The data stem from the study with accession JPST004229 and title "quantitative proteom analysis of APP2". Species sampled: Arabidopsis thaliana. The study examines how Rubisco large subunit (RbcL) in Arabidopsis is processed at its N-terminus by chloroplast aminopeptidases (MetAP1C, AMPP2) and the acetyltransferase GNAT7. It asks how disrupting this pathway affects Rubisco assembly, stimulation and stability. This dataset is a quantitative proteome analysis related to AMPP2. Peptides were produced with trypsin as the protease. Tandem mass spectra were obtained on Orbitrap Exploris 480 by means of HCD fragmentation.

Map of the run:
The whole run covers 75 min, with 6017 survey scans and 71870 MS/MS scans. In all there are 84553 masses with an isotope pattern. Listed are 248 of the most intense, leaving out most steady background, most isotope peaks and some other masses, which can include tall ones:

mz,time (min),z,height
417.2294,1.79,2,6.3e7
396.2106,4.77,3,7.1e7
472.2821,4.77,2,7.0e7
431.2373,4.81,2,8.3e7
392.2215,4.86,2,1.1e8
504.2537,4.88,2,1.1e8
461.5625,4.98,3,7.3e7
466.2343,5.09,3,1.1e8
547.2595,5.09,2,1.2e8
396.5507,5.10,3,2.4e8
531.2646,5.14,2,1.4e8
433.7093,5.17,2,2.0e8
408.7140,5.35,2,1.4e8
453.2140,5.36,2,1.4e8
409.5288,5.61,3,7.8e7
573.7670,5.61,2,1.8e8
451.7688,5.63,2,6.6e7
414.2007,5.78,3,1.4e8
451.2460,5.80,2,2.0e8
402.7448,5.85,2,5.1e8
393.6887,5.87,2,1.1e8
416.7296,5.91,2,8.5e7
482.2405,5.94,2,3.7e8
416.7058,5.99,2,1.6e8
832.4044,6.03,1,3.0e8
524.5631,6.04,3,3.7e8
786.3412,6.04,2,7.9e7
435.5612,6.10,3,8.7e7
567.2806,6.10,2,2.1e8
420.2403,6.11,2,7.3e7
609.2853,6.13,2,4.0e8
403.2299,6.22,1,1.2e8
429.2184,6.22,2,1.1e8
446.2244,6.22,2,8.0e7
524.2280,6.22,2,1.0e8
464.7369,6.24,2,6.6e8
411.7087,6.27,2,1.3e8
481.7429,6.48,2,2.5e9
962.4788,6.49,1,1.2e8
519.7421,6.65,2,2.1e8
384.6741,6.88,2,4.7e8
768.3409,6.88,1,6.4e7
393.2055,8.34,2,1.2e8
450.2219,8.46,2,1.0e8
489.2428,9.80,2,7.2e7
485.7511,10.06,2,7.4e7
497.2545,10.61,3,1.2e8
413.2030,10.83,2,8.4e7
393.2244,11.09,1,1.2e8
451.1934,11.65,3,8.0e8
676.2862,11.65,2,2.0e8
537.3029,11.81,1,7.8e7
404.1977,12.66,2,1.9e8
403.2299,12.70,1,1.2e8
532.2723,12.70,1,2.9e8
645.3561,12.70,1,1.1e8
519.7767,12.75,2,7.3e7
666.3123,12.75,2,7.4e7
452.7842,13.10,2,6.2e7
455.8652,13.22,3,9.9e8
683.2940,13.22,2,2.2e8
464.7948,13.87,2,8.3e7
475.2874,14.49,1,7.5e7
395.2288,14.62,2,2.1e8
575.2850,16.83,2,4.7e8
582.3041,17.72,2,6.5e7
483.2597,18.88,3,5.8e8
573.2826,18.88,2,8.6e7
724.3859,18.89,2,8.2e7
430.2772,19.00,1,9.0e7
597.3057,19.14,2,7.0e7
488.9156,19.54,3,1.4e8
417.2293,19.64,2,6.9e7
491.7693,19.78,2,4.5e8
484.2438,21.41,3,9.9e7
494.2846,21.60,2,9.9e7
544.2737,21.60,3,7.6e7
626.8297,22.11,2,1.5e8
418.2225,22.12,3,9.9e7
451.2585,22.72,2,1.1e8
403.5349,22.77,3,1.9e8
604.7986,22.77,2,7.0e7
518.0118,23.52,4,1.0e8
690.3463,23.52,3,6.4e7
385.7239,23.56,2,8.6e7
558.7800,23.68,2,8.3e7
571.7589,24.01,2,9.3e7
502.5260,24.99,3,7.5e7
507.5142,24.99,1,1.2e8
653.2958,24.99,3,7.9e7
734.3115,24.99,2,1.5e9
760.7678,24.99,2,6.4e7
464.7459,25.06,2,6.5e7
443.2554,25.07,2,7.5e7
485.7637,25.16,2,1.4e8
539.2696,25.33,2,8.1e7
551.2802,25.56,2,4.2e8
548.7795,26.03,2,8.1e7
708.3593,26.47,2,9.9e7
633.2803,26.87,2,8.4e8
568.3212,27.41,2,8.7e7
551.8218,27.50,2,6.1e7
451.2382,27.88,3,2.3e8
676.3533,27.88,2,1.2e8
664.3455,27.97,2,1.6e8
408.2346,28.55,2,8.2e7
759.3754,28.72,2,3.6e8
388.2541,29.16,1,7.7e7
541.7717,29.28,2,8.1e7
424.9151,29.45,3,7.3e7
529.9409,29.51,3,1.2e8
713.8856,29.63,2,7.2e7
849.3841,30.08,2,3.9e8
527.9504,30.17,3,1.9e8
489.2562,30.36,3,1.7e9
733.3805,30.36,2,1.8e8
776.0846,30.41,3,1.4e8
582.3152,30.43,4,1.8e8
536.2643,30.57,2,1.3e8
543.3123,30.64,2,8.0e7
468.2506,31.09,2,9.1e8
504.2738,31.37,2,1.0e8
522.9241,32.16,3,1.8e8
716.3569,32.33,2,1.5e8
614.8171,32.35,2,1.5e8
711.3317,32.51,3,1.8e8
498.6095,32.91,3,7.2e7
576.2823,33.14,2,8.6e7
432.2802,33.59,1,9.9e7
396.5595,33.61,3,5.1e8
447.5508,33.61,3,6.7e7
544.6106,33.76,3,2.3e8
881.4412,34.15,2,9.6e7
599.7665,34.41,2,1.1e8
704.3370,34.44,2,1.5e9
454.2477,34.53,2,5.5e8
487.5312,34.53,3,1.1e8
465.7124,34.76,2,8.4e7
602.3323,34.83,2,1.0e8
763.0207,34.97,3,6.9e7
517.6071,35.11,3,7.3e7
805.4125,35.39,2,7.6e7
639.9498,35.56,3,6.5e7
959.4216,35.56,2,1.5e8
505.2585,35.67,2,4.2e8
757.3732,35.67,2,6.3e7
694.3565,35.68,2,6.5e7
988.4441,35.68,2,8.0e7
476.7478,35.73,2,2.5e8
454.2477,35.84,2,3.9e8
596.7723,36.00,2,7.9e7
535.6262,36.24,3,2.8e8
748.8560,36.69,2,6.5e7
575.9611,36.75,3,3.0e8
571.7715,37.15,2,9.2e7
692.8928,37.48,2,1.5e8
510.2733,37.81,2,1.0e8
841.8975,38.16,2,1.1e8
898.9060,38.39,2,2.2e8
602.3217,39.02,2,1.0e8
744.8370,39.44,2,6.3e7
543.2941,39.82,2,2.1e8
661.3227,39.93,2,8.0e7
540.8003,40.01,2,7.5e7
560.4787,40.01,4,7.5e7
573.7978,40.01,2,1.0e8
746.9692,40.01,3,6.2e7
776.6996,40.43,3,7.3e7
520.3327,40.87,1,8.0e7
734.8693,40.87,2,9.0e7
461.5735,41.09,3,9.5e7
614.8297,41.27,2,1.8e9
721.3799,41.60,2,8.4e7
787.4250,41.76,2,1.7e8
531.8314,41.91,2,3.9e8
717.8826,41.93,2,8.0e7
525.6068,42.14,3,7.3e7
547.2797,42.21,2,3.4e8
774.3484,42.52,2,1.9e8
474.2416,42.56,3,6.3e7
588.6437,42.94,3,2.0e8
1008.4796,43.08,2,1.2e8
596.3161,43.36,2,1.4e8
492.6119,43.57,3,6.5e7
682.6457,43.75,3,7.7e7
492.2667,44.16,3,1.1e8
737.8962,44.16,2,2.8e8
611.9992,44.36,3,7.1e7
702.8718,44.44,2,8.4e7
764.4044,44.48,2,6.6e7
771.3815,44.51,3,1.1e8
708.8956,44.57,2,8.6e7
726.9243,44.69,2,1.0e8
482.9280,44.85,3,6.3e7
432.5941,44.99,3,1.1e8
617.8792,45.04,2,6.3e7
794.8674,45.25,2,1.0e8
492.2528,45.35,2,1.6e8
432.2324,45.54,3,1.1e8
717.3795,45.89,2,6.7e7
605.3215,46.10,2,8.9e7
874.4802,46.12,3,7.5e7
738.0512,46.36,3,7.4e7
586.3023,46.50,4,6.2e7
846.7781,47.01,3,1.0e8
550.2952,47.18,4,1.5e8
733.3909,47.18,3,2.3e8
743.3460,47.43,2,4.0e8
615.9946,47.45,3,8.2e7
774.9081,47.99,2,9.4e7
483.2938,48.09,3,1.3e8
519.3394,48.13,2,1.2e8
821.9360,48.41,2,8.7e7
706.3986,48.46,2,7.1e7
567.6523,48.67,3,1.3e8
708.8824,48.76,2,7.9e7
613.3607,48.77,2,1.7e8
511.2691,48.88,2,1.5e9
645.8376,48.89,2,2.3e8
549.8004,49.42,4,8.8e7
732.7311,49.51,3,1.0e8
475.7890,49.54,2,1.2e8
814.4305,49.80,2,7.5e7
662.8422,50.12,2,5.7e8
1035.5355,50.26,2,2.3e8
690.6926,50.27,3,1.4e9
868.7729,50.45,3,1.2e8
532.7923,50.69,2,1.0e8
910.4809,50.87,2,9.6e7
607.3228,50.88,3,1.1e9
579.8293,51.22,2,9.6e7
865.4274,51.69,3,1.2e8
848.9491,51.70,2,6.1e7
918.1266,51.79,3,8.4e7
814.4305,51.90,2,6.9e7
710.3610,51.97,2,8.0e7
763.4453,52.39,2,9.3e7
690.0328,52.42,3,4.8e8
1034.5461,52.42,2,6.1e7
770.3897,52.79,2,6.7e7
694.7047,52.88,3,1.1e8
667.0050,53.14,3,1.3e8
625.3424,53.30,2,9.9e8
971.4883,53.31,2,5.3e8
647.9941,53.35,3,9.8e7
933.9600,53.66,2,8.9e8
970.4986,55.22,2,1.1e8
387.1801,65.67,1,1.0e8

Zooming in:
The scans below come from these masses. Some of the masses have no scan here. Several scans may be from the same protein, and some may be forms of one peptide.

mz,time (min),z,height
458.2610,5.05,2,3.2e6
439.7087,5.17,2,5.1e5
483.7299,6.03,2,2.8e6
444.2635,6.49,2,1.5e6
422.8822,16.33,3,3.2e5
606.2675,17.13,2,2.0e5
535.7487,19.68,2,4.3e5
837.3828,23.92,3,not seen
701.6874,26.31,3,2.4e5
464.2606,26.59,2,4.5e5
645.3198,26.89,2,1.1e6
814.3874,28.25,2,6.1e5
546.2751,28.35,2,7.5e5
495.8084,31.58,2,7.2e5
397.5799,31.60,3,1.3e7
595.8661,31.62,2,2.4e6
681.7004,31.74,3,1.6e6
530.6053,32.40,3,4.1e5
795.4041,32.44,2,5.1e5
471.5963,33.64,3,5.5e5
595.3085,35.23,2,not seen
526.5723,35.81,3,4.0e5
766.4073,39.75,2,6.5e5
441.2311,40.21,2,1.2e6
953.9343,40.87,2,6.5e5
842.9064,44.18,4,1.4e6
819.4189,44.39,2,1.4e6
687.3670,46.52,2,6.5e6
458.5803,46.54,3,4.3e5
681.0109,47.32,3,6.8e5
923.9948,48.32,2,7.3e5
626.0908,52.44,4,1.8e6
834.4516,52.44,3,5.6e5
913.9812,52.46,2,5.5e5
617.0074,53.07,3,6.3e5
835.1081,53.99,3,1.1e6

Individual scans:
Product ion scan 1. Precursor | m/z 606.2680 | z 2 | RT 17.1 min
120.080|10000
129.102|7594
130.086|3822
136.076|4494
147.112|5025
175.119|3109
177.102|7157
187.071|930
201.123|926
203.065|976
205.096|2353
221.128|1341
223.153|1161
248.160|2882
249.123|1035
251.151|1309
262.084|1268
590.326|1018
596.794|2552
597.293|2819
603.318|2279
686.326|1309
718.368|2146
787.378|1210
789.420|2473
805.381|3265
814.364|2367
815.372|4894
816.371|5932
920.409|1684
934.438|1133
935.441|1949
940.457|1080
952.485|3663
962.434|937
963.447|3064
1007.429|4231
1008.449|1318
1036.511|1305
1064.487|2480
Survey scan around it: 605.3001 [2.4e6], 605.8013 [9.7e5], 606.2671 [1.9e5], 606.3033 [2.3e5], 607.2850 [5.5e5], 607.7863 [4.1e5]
Candidates, best first: {"GFSDSDTNVNR": 0.99}
Identified fragments:
- 120.080: imm F
- 175.119: y(1)
- 177.102: a(2)
- 205.096: b(2)
- 603.318: y(5)
- 787.378: y(7)-H2O
- 805.381: y(7)
- 920.409: y(8)
- 1007.429: y(9)

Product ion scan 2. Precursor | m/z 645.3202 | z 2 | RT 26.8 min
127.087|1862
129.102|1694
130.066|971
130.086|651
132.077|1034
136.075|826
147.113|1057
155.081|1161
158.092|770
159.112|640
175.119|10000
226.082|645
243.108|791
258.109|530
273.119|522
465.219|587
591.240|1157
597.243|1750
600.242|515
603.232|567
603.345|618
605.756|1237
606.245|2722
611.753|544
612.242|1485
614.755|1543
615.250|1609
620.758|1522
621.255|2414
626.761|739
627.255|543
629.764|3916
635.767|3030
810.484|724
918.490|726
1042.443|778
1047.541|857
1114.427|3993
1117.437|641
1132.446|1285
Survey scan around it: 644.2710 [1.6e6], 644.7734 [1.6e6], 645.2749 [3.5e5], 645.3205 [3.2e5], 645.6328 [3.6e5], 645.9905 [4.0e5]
Candidates, best first: {"NQEDSITNQLK": 0.90}
Identified fragments:
- 129.102: y(1)-H2O
- 130.086: y(1)-NH3
- 147.113: y(1)
- 226.082: b(2)-NH3
- 243.108: b(2)
- 603.345: y(5)
- 918.490: y(8)

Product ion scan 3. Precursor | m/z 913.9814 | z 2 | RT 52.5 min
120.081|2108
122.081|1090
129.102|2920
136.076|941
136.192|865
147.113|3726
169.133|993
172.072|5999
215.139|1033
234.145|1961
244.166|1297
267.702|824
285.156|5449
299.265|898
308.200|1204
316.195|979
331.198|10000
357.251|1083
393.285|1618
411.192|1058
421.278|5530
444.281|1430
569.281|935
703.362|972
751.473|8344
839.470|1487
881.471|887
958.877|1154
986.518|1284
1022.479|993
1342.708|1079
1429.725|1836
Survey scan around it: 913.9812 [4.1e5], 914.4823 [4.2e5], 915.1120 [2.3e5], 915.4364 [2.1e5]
Candidates, best first: {"GNLLSAEDFEPPLIPSK": 0.99}
Identified fragments:
- 120.081: imm F
- 129.102: y(1)-H2O
- 147.113: y(1)
- 172.072: b(2)
- 234.145: y(2)
- 285.156: b(3)
- 308.200: internal PPL
- 331.198: y(3)
- 444.281: y(4)
- 751.473: y(7)
- 1429.725: y(13)

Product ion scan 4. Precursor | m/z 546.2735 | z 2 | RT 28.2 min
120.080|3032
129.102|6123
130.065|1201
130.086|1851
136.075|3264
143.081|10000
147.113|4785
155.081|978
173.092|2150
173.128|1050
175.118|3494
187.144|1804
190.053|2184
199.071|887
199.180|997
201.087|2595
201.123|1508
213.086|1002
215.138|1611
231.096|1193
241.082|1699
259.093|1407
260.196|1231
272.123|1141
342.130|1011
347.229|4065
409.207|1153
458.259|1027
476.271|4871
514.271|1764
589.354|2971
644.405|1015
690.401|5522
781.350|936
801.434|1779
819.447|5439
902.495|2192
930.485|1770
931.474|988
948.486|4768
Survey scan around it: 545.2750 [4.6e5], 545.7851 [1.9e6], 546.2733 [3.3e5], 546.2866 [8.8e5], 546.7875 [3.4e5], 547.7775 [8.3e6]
Candidates, best first: {"[Acetyl]-M[Oxidation]EEDLIKR": 0.90}
Identified fragments:
- 175.118: y(1)
- 190.053: b(1)
- 514.271: prec-CH4SO 2+
- 644.405: y(5)
- 902.495: y(7)

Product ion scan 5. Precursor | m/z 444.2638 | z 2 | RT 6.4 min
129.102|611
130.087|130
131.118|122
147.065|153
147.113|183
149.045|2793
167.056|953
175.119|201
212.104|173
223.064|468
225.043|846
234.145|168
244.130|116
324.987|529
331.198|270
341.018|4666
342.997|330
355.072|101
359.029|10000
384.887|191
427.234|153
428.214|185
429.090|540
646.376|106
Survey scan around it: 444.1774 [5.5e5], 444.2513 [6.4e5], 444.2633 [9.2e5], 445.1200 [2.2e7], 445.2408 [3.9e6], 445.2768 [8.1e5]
Candidates, best first: {"LQELKEK": 0.45}
Identified fragments:
- 129.102: y(1)-H2O
- 130.087: y(1)-NH3
- 147.113: y(1)
- 646.376: y(5)

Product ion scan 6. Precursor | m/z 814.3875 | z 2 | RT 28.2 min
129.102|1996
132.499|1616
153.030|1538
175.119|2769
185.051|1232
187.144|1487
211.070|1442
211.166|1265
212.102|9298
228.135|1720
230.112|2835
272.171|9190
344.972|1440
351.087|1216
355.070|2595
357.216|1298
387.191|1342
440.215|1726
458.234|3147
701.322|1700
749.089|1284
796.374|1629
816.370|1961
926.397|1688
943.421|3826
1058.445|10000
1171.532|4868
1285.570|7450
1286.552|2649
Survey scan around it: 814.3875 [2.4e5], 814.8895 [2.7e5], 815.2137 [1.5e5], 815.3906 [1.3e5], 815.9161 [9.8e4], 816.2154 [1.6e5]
Candidates, best first: {"ASALNLDQNNEGEPR": 0.99}
Identified fragments:
- 175.119: y(1)
- 212.102: b(3)-H2O
- 228.135: internal LN
- 230.112: b(3)
- 272.171: y(2)
- 440.215: b(5)-NH3
- 458.234: y(4)
- 701.322: y(6)
- 796.374: b(8)-NH3
- 926.397: y(8)-NH3
- 943.421: y(8)
- 1058.445: y(9)
- 1171.532: y(10)
- 1285.570: y(11)

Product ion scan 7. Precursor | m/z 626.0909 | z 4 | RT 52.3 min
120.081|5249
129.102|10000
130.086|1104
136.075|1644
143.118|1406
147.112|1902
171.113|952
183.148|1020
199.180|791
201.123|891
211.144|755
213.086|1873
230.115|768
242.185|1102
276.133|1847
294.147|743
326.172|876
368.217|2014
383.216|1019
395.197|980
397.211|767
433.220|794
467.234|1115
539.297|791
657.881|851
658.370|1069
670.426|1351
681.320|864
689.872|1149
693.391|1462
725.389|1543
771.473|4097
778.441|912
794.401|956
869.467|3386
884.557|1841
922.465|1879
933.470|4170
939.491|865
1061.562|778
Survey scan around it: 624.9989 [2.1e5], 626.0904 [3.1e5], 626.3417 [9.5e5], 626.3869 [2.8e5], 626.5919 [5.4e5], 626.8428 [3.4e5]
Candidates, best first: {"QTQKPDLAGLAGFLKPLNDVTM[Oxidation]K": 0.90}
Identified fragments:
- 120.081: imm F
- 129.102: y(1)-H2O
- 130.086: y(1)-NH3
- 143.118: internal GL-CO
- 147.112: y(1)
- 171.113: internal GL
- 183.148: internal PL-CO
- 201.123: internal VT
- 211.144: internal PL
- 213.086: b(2)-NH3
- 230.115: b(2)
- 242.185: internal LK
- 276.133: internal AGF
- 294.147: y(2)
- 326.172: internal PDL
- 395.197: y(3)
- 397.211: b(7)-H2O 2+
- 433.220: b(8)-NH3 2+
- 467.234: y(8) 2+
- 681.320: b(6)-NH3
- 689.872: y(12) 2+
- 693.391: y(13)-CH4SO 2+
- 725.389: y(13) 2+
- 794.401: b(7)-NH3
- 869.467: y(8)-CH4SO
- 922.465: b(9)-NH3
- 933.470: y(8)
- 939.491: b(9)
- 1061.562: y(9)

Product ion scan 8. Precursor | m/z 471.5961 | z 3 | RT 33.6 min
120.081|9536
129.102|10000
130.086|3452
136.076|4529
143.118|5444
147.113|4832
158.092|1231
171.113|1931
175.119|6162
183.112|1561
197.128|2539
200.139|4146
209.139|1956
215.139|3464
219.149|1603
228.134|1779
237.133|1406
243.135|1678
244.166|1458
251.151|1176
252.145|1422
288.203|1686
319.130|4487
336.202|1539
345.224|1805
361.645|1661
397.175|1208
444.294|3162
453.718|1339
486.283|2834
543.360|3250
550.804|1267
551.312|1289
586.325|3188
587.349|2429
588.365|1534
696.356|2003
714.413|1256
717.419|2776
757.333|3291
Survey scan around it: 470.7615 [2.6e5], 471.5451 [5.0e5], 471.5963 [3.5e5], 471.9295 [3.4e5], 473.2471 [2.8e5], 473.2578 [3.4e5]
Candidates, best first: {"KPSAEDEIVVAVR": 0.99}
Identified fragments:
- 158.092: y(1)-NH3
- 175.119: y(1)
- 345.224: y(3)
- 444.294: y(4)
- 543.360: y(5)
- 550.804: y(10) 2+
- 757.333: b(7)

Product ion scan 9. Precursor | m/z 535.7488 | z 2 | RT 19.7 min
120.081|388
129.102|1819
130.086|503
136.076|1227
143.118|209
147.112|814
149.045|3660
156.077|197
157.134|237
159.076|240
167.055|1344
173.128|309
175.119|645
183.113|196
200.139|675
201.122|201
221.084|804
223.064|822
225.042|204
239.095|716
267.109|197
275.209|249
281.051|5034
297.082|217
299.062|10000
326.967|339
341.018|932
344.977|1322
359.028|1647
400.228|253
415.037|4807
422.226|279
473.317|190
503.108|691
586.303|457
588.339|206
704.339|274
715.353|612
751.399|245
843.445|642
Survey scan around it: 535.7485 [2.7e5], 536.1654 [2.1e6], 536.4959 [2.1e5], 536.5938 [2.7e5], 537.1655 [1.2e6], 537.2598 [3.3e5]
Candidates, best first: {"DADHVEWAK": 0.60}
Identified fragments:
- 129.102: y(1)-H2O
- 130.086: y(1)-NH3
- 147.112: y(1)
- 159.076: a(2)
- 200.139: y(2)-H2O
- 201.122: y(2)-NH3
- 751.399: y(6)-H2O

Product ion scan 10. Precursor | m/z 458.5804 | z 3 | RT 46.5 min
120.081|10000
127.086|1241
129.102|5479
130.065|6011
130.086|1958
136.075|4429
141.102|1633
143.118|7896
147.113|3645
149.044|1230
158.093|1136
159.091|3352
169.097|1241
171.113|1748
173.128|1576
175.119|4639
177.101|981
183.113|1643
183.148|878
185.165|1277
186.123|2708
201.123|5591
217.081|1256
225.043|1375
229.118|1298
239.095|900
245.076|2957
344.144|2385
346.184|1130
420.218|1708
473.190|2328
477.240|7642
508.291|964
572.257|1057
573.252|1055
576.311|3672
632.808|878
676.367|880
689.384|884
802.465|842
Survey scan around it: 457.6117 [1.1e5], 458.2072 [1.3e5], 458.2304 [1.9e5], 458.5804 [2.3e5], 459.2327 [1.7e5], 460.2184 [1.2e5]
Candidates, best first: {"DIDEVILVGGSTR": 0.99}
Identified fragments:
- 158.093: y(1)-NH3
- 175.119: y(1)
- 201.123: a(2)
- 229.118: b(2)
- 344.144: b(3)
- 420.218: y(4)
- 473.190: b(4)
- 477.240: y(5)
- 572.257: b(5)
- 576.311: y(6)
- 689.384: y(7)
- 802.465: y(8)

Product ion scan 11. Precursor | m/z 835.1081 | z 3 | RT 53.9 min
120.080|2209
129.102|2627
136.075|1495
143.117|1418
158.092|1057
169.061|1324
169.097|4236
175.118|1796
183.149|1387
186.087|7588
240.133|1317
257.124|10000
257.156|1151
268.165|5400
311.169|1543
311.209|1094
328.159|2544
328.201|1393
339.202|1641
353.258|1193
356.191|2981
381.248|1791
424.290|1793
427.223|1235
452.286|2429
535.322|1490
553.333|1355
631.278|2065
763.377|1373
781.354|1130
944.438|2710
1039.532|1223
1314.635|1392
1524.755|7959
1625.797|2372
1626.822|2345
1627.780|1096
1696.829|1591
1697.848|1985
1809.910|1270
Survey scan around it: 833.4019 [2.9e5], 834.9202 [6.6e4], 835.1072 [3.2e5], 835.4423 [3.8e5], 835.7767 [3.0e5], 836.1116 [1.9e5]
Candidates, best first: {"ANAVAPAVIATPLAEAVYDDEFKK": 0.90}
Identified fragments:
- 120.080: imm F
- 129.102: y(1)-H2O
- 136.075: imm Y
- 158.092: a(2)
- 169.061: b(2)-NH3
- 169.097: internal AP
- 186.087: b(2)
- 240.133: internal APA
- 257.124: b(3)
- 268.165: internal VAP
- 339.202: internal AVAP
- 356.191: b(4)
- 381.248: internal PAVI
- 427.223: b(5)
- 452.286: internal PAVIA
- 553.333: internal PAVIAT
- 944.438: y(7)
- 1314.635: y(11)
- 1524.755: y(13)
- 1625.797: y(14)
- 1696.829: y(15)
- 1809.910: y(16)

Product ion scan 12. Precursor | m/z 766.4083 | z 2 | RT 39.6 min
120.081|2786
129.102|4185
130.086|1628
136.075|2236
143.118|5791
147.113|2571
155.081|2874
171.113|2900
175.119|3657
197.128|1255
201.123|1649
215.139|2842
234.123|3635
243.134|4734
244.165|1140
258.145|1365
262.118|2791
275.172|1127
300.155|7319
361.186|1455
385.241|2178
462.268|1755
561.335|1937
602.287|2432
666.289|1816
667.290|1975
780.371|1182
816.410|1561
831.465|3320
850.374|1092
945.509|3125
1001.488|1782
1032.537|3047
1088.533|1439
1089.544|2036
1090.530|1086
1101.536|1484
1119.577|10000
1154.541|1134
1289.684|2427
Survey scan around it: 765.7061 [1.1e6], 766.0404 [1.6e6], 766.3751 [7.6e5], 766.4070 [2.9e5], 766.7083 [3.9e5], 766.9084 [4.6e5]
Candidates, best first: {"LEGISSNGGGVVSLSR": 0.99}
Identified fragments:
- 143.118: internal GI-CO
- 171.113: internal GI
- 175.119: y(1)
- 201.123: internal IS
- 215.139: a(2)
- 243.134: b(2)
- 258.145: internal GIS
- 300.155: b(3)
- 462.268: y(4)
- 561.335: y(5)
- 831.465: y(9)
- 945.509: y(10)
- 1032.537: y(11)
- 1119.577: y(12)
- 1289.684: y(14)

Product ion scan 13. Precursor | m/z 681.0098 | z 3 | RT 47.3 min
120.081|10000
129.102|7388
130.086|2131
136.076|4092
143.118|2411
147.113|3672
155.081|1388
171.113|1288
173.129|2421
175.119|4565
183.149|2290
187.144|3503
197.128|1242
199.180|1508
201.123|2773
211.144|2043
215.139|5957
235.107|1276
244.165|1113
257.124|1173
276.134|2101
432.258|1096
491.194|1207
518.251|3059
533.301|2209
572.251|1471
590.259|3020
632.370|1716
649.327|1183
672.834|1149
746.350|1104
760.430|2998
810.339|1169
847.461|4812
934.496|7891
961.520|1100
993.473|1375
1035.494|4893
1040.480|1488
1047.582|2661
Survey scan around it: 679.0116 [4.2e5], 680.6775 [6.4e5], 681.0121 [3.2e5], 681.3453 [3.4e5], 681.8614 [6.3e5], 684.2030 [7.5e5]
Candidates, best first: {"QGM[Oxidation]SAVFQQLSSGAVTSGLR with an M+1 precursor": 0.98}
Identified fragments:
- 120.081: imm F
- 175.119: y(1)
- 432.258: y(4)
- 491.194: b(5)
- 533.301: y(5)
- 572.251: b(6)-H2O
- 590.259: b(6)
- 632.370: y(6)
- 760.430: y(8)
- 847.461: y(9)
- 934.496: y(10)
- 1047.582: y(11)

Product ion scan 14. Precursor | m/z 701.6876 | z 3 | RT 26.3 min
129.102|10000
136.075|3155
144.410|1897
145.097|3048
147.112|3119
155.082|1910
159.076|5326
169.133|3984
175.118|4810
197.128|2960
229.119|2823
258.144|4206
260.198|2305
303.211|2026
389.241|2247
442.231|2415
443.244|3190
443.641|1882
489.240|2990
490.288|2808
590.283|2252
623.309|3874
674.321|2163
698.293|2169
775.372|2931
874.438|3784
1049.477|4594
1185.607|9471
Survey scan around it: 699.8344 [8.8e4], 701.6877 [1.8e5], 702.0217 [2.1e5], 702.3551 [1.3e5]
Candidates, best first: {"SAVAAM[Oxidation]EGGKPTIVTNAEGQR": 0.90}
Identified fragments:
- 159.076: b(2)
- 175.118: y(1)
- 258.144: b(3)
- 489.240: y(4)
- 674.321: y(6)
- 775.372: y(7)
- 874.438: y(8)

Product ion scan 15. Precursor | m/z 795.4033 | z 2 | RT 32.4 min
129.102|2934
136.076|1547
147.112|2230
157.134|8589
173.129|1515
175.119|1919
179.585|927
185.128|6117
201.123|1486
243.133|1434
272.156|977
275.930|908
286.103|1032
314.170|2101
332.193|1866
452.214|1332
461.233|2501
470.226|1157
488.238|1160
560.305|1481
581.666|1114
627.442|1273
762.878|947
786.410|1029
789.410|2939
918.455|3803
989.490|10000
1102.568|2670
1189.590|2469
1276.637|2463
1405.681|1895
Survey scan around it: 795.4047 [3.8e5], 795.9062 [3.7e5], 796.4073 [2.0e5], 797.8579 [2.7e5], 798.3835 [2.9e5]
Candidates, best first: {"ALESSIAETQVENAK": 0.99}
Identified fragments:
- 129.102: y(1)-H2O
- 147.112: y(1)
- 157.134: a(2)
- 185.128: b(2)
- 201.123: y(2)-NH3
- 243.133: internal LE
- 314.170: b(3)
- 332.193: y(3)
- 461.233: y(4)
- 470.226: b(5)-H2O
- 488.238: b(5)
- 560.305: y(5)
- 786.410: prec-H2O 2+
- 789.410: y(7)
- 918.455: y(8)
- 989.490: y(9)
- 1102.568: y(10)
- 1189.590: y(11)
- 1276.637: y(12)
- 1405.681: y(13)

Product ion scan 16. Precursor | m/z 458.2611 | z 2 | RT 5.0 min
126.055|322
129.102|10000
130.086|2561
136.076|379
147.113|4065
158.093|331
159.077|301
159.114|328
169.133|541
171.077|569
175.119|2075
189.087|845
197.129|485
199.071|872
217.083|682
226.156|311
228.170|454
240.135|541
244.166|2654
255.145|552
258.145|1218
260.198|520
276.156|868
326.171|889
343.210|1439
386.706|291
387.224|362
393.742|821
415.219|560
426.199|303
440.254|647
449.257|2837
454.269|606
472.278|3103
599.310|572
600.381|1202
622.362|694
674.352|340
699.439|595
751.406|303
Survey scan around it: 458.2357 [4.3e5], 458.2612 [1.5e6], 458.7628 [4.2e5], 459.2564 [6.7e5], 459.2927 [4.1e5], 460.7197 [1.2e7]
Candidates, best first: {"ESVKPVEK": 0.99}
Identified fragments:
- 129.102: y(1)-H2O
- 130.086: y(1)-NH3
- 147.113: y(1)
- 169.133: internal PV-CO
- 189.087: a(2)
- 197.129: internal PV
- 199.071: b(2)-H2O
- 217.083: b(2)
- 226.156: internal KP
- 228.170: internal VK
- 258.145: y(2)-H2O
- 276.156: y(2)
- 326.171: internal PVE
- 393.742: y(7) 2+
- 449.257: prec-H2O 2+
- 454.269: y(4)-H2O
- 472.278: y(4)
- 600.381: y(5)
- 622.362: b(6)-H2O
- 699.439: y(6)
- 751.406: b(7)-H2O

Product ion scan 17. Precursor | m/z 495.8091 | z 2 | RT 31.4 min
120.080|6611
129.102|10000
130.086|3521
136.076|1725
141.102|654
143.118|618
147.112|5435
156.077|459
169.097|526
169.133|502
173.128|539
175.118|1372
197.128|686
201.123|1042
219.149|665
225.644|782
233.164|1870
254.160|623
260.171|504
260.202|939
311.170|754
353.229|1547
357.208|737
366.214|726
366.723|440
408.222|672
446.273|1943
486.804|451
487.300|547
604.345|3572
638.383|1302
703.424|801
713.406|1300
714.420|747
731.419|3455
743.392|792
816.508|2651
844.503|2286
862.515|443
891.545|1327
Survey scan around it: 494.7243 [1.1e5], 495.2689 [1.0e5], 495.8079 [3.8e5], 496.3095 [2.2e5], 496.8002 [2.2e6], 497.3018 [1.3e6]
Candidates, best first: {"VPRPPPSLK": 0.99}
Identified fragments:
- 129.102: y(1)-H2O
- 130.086: y(1)-NH3
- 147.112: y(1)
- 169.133: a(2)
- 173.128: internal SL-CO
- 197.128: b(2)
- 201.123: internal SL
- 225.644: b(4) 2+
- 254.160: internal PR
- 353.229: b(3)
- 357.208: b(7)-H2O 2+
- 366.214: b(7) 2+
- 446.273: y(8) 2+
- 486.804: prec-H2O 2+
- 638.383: y(6)
- 703.424: a(7)
- 713.406: b(7)-H2O
- 731.419: b(7)
- 816.508: a(8)
- 844.503: b(8)
- 891.545: y(8)

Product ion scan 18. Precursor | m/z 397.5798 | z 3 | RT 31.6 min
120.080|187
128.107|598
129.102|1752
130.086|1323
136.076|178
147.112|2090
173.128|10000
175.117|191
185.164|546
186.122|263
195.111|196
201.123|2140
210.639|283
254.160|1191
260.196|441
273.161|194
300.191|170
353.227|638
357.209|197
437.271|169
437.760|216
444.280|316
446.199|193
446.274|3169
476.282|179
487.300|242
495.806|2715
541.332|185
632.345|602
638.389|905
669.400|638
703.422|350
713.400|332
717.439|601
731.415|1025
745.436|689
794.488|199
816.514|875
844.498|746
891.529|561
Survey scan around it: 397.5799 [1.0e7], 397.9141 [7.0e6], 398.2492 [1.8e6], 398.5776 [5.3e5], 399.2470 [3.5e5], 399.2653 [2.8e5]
Against scan 17, the neutral mass is about 200.11 Da heavier. The two peak together, so the shorter may have broken off the longer in the ion source. Shared peaks include that scan's y(1), y(6), y(8) and y(8) 2+.
Candidates, best first: {"SIVPRPPPSLK": 0.99}
Identified fragments:
- 129.102: y(1)-H2O
- 130.086: y(1)-NH3
- 147.112: y(1)
- 173.128: a(2)
- 195.111: internal PP
- 201.123: b(2)
- 254.160: internal PR
- 260.196: y(2)
- 300.191: b(3)
- 353.227: internal VPR
- 437.271: y(8)-H2O 2+
- 437.760: y(8)-NH3 2+
- 444.280: y(4)
- 446.274: y(8) 2+
- 495.806: y(9) 2+
- 541.332: y(5)
- 632.345: internal PRPPPS
- 638.389: y(6)
- 794.488: y(7)
- 844.498: b(8)
- 891.529: y(8)

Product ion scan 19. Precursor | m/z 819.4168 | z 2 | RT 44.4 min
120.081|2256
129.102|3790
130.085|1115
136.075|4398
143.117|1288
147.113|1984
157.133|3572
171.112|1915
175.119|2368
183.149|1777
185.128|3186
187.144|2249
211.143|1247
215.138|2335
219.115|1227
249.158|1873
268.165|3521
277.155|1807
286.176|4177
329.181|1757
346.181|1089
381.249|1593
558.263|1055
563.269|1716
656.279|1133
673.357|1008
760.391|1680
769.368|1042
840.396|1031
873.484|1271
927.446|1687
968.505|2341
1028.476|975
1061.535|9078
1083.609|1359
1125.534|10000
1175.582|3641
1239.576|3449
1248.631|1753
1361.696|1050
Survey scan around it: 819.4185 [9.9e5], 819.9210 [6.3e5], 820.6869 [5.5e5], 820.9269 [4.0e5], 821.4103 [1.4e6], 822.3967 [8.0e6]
Candidates, best first: {"AITLNPTSAIM[Oxidation]YGNR": 0.99}
Identified fragments:
- 136.075: imm Y
- 157.133: a(2)
- 175.119: y(1)
- 185.128: b(2)
- 187.144: internal IT-CO
- 215.138: internal IT
- 268.165: b(3)-H2O
- 286.176: b(3)
- 329.181: internal TLN
- 346.181: y(3)
- 381.249: b(4)-H2O
- 563.269: y(10) 2+
- 656.279: y(5)
- 769.368: y(6)
- 840.396: y(7)
- 927.446: y(8)
- 1028.476: y(9)
- 1061.535: y(10)-CH4SO
- 1125.534: y(10)
- 1175.582: y(11)-CH4SO
- 1239.576: y(11)

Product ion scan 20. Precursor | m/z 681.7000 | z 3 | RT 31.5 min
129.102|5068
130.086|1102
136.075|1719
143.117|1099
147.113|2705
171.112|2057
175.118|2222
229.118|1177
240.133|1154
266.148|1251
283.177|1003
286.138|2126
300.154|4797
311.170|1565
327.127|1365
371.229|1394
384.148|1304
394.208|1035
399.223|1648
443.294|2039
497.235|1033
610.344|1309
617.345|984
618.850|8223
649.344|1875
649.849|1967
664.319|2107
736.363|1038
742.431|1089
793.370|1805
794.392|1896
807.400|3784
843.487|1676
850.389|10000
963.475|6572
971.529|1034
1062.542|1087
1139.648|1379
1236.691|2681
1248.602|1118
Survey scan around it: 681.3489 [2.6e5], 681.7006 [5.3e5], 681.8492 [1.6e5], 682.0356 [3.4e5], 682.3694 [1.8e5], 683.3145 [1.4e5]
Candidates, best first: {"GPGGDIPAAAPPAQTAEVPAKK": 0.90}
Identified fragments:
- 129.102: y(1)-H2O
- 130.086: y(1)-NH3
- 147.113: y(1)
- 240.133: internal PAA
- 266.148: internal APP
- 286.138: internal GDI
- 311.170: internal PAAA
- 327.127: internal PGGD
- 384.148: b(5)
- 394.208: internal PPAQ
- 443.294: y(4)
- 497.235: b(6)
- 610.344: y(12)-NH3 2+
- 618.850: y(12) 2+
- 736.363: b(9)
- 742.431: y(7)
- 807.400: b(10)
- 843.487: y(8)
- 1139.648: y(11)
- 1236.691: y(12)
Probable co-eluting peptide: LGEVLGESSESVR, 2+, precursor 681.35. Ions: b(2) 171.112, y(1) 175.118, b(3) 300.154, b(4) 399.223, y(7) 793.370, y(8) 850.389, y(9) 963.475, y(10) 1062.542, y(12) 1248.602

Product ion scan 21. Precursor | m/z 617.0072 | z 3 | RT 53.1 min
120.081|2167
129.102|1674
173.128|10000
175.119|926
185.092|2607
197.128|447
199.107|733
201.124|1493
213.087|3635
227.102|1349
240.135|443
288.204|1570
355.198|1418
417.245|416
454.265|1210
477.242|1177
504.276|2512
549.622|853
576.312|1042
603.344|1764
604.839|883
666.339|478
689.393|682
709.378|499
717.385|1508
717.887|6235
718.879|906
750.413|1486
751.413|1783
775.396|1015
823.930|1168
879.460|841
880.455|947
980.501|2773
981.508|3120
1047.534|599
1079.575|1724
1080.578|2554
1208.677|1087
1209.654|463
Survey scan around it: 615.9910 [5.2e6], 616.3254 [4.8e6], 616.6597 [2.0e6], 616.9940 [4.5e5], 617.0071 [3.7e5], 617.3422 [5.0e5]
Relative to scan 10, the neutral mass is about 475.28 Da heavier. Recurring here: scan 10's y(1), y(5), y(6) and y(7). Shifted by that mass: that scan's b(5) to 1047.534 (b(9) here).
Candidates, best first: {"LSFKDIDEVILVGGSTR": 0.90}
Identified fragments:
- 120.081: imm F
- 173.128: a(2)
- 175.119: y(1)
- 201.124: b(2)
- 477.242: y(5)
- 576.312: y(6)
- 689.393: y(7)
- 751.413: y(14) 2+
- 1047.534: b(9)
Probable co-eluting peptide: SLPDPEKVTEFVSELR, 3+, precursor 615.99. Ions: y(2) 288.204, y(3) 417.245, y(4) 504.276, y(5) 603.344, y(6) 750.413, y(7) 879.460, y(8) 980.501, y(9) 1079.575

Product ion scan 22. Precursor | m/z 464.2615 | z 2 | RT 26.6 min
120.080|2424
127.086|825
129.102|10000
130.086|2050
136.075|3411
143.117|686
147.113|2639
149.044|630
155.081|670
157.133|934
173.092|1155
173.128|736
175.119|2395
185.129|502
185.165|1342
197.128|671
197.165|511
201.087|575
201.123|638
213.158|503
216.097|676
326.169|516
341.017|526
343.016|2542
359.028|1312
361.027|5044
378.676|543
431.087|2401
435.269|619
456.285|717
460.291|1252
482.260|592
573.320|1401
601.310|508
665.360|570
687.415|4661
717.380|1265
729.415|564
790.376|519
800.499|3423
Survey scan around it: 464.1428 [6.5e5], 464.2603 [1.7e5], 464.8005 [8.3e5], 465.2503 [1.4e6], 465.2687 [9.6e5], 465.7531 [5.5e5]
Candidates, best first: {"[Gln->pyro-Glu]-QLKELGEK": 0.90}
Identified fragments:
- 129.102: y(1)-H2O
- 130.086: y(1)-NH3
- 147.113: y(1)
- 197.128: a(2)
- 482.260: b(4)

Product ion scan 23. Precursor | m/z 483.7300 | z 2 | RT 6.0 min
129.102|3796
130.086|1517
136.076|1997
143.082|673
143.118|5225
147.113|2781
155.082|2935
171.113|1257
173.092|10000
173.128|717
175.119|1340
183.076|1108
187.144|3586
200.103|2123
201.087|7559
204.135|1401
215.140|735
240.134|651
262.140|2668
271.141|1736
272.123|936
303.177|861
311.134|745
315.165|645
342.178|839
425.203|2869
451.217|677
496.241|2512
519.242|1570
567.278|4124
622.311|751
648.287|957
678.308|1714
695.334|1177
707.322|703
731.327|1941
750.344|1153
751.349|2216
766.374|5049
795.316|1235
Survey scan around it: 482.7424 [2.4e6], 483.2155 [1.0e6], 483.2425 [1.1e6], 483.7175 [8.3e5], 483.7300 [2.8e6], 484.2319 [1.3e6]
Candidates, best first: {"AEAQAAYDK": 0.99}
Identified fragments:
- 129.102: y(1)-H2O
- 130.086: y(1)-NH3
- 136.076: imm Y
- 143.082: internal AA
- 147.113: y(1)
- 173.092: a(2)
- 183.076: b(2)-H2O
- 200.103: internal AQ
- 201.087: b(2)
- 262.140: y(2)
- 271.141: internal AQA
- 272.123: b(3)
- 342.178: internal AQAA
- 425.203: y(3)
- 496.241: y(4)
- 567.278: y(5)
- 678.308: y(6)-NH3
- 695.334: y(6)
- 766.374: y(7)

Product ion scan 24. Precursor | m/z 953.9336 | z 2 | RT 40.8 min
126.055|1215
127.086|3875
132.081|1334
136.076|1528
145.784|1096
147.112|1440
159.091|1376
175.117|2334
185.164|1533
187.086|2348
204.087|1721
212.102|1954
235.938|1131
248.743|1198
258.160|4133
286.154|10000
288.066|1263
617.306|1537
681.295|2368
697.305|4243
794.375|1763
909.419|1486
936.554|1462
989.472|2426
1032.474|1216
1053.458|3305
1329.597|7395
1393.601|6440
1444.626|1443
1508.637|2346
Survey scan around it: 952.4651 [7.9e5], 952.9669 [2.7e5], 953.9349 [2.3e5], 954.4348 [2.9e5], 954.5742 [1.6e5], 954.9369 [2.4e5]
Candidates, best first: {"VWLDPNESGDISM[Oxidation]ANSR": 0.75, "VWLDPNEGSDISM[Oxidation]ANSR": 0.15}
The fragments do not clearly separate these candidates.
Identified fragments (top candidate):
- 159.091: imm W
- 175.117: y(1)
- 212.102: internal PN
- 258.160: a(2)
- 286.154: b(2)
- 681.295: y(6)
- 697.305: y(13) 2+
- 794.375: y(7)
- 909.419: y(8)
- 1053.458: y(10)
- 1329.597: y(13)-CH4SO
- 1393.601: y(13)
- 1444.626: y(14)-CH4SO
- 1508.637: y(14)

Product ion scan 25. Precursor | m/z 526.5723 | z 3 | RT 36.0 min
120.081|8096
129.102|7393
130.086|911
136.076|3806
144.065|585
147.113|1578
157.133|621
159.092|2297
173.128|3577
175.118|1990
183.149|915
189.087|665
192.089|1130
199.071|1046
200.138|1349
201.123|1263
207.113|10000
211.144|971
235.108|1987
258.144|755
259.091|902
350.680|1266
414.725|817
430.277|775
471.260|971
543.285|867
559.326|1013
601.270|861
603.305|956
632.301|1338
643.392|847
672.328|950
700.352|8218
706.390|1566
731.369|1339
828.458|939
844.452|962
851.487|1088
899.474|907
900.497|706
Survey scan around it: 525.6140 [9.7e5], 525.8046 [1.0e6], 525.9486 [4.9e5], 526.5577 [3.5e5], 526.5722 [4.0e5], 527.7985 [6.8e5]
Candidates, best first: {"SHASFAFNDYYQK": 0.90}
Identified fragments:
- 120.081: imm F
- 129.102: y(1)-H2O
- 130.086: y(1)-NH3
- 136.076: imm Y
- 147.113: y(1)
- 192.089: b(4) 2+
- 258.144: y(2)-NH3
- 601.270: b(6)

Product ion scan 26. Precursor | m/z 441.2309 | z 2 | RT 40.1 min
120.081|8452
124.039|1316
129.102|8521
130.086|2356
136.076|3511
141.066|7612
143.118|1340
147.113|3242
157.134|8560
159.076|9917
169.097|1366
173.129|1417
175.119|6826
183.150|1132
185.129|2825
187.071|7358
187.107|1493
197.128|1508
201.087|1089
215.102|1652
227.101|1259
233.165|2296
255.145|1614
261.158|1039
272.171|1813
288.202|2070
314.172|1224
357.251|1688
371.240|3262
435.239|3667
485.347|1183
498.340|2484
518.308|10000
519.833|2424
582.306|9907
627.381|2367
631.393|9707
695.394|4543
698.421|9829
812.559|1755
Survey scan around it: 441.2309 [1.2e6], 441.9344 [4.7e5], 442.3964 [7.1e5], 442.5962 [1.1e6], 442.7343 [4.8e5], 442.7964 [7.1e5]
Candidates, best first: {"GELFM[Oxidation]LR": 0.99}
Identified fragments:
- 120.081: imm F
- 159.076: a(2)
- 175.119: y(1)
- 187.071: b(2)
- 288.202: y(2)
- 371.240: y(3)-CH4SO
- 435.239: y(3)
- 518.308: y(4)-CH4SO
- 582.306: y(4)
- 631.393: y(5)-CH4SO
- 695.394: y(5)

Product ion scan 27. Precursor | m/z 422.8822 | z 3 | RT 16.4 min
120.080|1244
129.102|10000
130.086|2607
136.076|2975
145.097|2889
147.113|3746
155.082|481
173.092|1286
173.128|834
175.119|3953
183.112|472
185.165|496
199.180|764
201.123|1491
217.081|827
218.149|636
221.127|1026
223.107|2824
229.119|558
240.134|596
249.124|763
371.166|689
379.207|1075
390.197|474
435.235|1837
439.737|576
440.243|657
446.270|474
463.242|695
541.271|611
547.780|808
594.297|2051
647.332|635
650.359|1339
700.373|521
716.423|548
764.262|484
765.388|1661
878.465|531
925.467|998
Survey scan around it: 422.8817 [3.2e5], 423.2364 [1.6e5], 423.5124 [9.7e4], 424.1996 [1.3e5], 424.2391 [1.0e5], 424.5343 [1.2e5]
Candidates, best first: {"TATDIDSKPYR": 0.99}
Identified fragments:
- 136.076: imm Y
- 145.097: a(2)
- 155.082: b(2)-H2O
- 173.092: b(2)
- 175.119: y(1)
- 435.235: y(3)
- 439.737: y(7) 2+
- 547.780: y(9) 2+
- 650.359: y(5)
- 765.388: y(6)
- 878.465: y(7)

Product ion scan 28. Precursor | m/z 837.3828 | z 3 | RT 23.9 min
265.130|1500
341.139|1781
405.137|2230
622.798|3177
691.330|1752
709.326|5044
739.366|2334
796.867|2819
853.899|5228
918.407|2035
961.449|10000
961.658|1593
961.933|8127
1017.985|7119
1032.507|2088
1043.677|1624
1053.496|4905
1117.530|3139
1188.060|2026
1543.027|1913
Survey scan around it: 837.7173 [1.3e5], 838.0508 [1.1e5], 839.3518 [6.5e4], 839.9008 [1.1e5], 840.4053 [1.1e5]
Candidates, best first: {"M[Oxidation]EQALSQNGYQPDTSSAGSGGRPR": 0.90}
Identified fragments:
- 405.137: b(3)
- 622.798: y(13) 2+
- 796.867: y(16) 2+
- 853.899: y(17) 2+
- 918.407: b(8)
- 961.449: y(19) 2+
- 1017.985: y(20) 2+
- 1032.507: y(11)
- 1053.496: y(21) 2+
- 1117.530: y(22) 2+

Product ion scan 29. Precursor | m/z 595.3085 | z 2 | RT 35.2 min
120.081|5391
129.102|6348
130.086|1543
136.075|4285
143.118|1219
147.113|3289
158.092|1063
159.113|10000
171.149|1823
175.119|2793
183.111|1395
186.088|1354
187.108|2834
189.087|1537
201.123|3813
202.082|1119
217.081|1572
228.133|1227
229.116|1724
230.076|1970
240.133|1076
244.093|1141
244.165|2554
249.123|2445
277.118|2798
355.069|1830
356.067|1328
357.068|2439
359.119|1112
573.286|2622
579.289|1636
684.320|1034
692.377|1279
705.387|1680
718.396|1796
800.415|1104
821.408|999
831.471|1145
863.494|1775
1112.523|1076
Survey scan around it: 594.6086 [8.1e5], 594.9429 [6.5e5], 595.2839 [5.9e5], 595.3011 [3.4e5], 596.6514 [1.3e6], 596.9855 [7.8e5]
Candidates, best first: {"FEIVQPEEAK": 0.90}
Identified fragments:
- 120.081: imm F
- 129.102: y(1)-H2O
- 130.086: y(1)-NH3
- 147.113: y(1)
- 201.123: y(2)-NH3
- 249.123: a(2)
- 277.118: b(2)
- 573.286: y(5)
- 684.320: y(6)-NH3
- 800.415: y(7)

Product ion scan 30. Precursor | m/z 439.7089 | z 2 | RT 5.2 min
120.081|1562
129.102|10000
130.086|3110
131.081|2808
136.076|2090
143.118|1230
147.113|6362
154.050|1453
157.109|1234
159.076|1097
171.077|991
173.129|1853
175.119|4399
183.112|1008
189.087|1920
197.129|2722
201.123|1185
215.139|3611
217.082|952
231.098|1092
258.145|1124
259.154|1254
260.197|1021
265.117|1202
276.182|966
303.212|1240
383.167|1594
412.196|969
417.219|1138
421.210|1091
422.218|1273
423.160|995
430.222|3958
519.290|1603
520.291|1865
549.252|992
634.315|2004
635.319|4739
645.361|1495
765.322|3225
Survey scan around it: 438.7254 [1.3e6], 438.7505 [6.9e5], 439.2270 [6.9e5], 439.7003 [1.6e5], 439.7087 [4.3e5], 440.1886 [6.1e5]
Candidates, best first: {"ISESEADK": 0.98}
Identified fragments:
- 129.102: y(1)-H2O
- 130.086: y(1)-NH3
- 147.113: y(1)
- 173.129: a(2)
- 183.112: b(2)-H2O
- 201.123: b(2)
- 383.167: y(7) 2+
- 549.252: y(5)
- 765.322: y(7)

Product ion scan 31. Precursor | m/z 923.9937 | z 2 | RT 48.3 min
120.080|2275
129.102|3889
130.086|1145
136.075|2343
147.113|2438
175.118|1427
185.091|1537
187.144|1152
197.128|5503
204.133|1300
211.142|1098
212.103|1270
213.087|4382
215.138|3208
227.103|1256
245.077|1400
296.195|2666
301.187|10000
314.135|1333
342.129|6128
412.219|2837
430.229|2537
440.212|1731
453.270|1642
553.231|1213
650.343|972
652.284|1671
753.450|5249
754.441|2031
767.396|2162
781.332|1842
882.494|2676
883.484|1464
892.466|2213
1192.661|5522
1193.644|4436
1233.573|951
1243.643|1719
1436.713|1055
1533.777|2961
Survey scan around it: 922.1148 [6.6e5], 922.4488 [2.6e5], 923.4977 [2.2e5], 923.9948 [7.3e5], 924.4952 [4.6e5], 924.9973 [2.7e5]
Candidates, best first: {"LTVPDEPNVEPLIEPGK": 0.99}
Identified fragments:
- 129.102: y(1)-H2O
- 130.086: y(1)-NH3
- 147.113: y(1)
- 185.091: internal PD-CO
- 187.144: a(2)
- 197.128: b(2)-H2O
- 204.133: y(2)
- 211.142: internal PL
- 212.103: internal PN
- 213.087: internal PD
- 215.138: b(2)
- 227.103: internal EP
- 245.077: internal DE
- 296.195: b(3)-H2O
- 301.187: y(3)
- 342.129: internal PDE
- 412.219: y(4)-H2O
- 430.229: y(4)
- 440.212: internal EPNV
- 453.270: internal EPLI
- 753.450: y(7)
- 767.396: y(14) 2+
- 882.494: y(8)
- 1192.661: y(11)
- 1436.713: y(13)
- 1533.777: y(14)

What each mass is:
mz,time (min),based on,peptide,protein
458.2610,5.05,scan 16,ESVKPVEK,BOB1
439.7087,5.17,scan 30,ISESEADK,HACL
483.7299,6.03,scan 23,AEAQAAYDK,At4g22670
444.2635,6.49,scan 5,LQELKEK (only a guess),"HSP70-7 (or a close relative), if the peptide is right"
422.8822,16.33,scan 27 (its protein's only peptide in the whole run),TATDIDSKPYR,Sialidase domain-containing protein (Q9FHH3) (rests on one peptide)
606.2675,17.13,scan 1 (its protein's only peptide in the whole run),GFSDSDTNVNR,PB1 domain-containing protein (A0A654EQW2) (rests on one peptide)
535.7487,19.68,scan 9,DADHVEWAK (uncertain),"CAP1, if the peptide is right"
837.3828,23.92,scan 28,M[Oxidation]EQALSQNGYQPDTSSAGSGGRPR,Ubiquitin-like domain-containing protein (Q9FH07)
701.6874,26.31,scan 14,SAVAAM[Oxidation]EGGKPTIVTNAEGQR,HSP70-7 (or a close relative)
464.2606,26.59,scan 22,[Gln->pyro-Glu]-QLKELGEK,HSP70-7 (or a close relative)
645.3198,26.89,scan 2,NQEDSITNQLK,C7A10.410
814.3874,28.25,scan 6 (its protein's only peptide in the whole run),ASALNLDQNNEGEPR,BAM1 (rests on one peptide)
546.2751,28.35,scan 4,[Acetyl]-M[Oxidation]EEDLIKR,CAP1
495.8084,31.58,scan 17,VPRPPPSLK,RPL29
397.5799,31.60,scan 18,SIVPRPPPSLK,RPL29
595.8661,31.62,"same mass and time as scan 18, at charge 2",SIVPRPPPSLK,RPL29
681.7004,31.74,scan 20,GPGGDIPAAAPPAQTAEVPAKK,RPL19C
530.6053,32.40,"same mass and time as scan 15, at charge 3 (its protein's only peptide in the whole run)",ALESSIAETQVENAK,At5g04420 (Q9LZ83) (rests on one peptide)
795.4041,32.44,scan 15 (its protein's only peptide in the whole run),ALESSIAETQVENAK,At5g04420 (Q9LZ83) (rests on one peptide)
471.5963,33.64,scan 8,KPSAEDEIVVAVR,BOB1
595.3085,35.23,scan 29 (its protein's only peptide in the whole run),FEIVQPEEAK,SAC7 (rests on one peptide)
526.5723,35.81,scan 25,SHASFAFNDYYQK,At3g13560
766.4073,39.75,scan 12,LEGISSNGGGVVSLSR,CAP1
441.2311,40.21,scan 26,GELFM[Oxidation]LR,RPL29
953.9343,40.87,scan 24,VWLDPNESGDISM[Oxidation]ANSR (uncertain),-
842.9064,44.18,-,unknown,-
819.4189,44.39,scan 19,AITLNPTSAIM[Oxidation]YGNR,At4g22670
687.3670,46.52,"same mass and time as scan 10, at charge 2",DIDEVILVGGSTR,HSP70-7 (or a close relative)
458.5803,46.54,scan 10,DIDEVILVGGSTR,HSP70-7 (or a close relative)
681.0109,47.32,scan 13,QGM[Oxidation]SAVFQQLSSGAVTSGLR with an M+1 precursor,CAP1
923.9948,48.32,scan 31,LTVPDEPNVEPLIEPGK,At1g66530
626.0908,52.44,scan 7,QTQKPDLAGLAGFLKPLNDVTM[Oxidation]K,CAP1
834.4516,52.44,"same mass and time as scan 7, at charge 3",QTQKPDLAGLAGFLKPLNDVTM[Oxidation]K,CAP1
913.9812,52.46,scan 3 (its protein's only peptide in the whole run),GNLLSAEDFEPPLIPSK,At5g07340 (rests on one peptide)
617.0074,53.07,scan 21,LSFKDIDEVILVGGSTR,HSP70-7 (or a close relative)
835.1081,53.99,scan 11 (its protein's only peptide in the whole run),ANAVAPAVIATPLAEAVYDDEFKK,At1g07440 (rests on one peptide)

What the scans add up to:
- Scans 4, 7, 12 and 13: 4 peptides of Cyclase-associated protein 1 (CAP1, O65902). These scans cover residues 1-8, 16-31, 98-120 and 260-279 of its 476 residues. Scan 9 may belong here too.
- Scans 8 and 16: 2 peptides of Protein BOBBER 1 (BOB1, Q9LV09). These scans cover residues 50-62 and 79-86 of its 304 residues.
- Scans 10, 14, 21 and 22: 4 peptides of Heat shock 70 kDa protein 7, chloroplastic (HSP70-7, Q9LTX9). These scans cover residues 90-110, 400-416 and 620-627 of its 718 residues. Each could also come from a close relative. Scan 5 may belong here too.
- Scans 17, 18 and 26: 3 peptides of Large ribosomal subunit protein uL29c (RPL29, Q9FJP3). These scans cover residues 87-93 and 145-155 of its 173 residues.
- Scans 19 and 23: 2 peptides of FAM10 family protein At4g22670 (At4g22670, Q93YR3). These scans cover residues 149-163 and 268-276 of its 441 residues.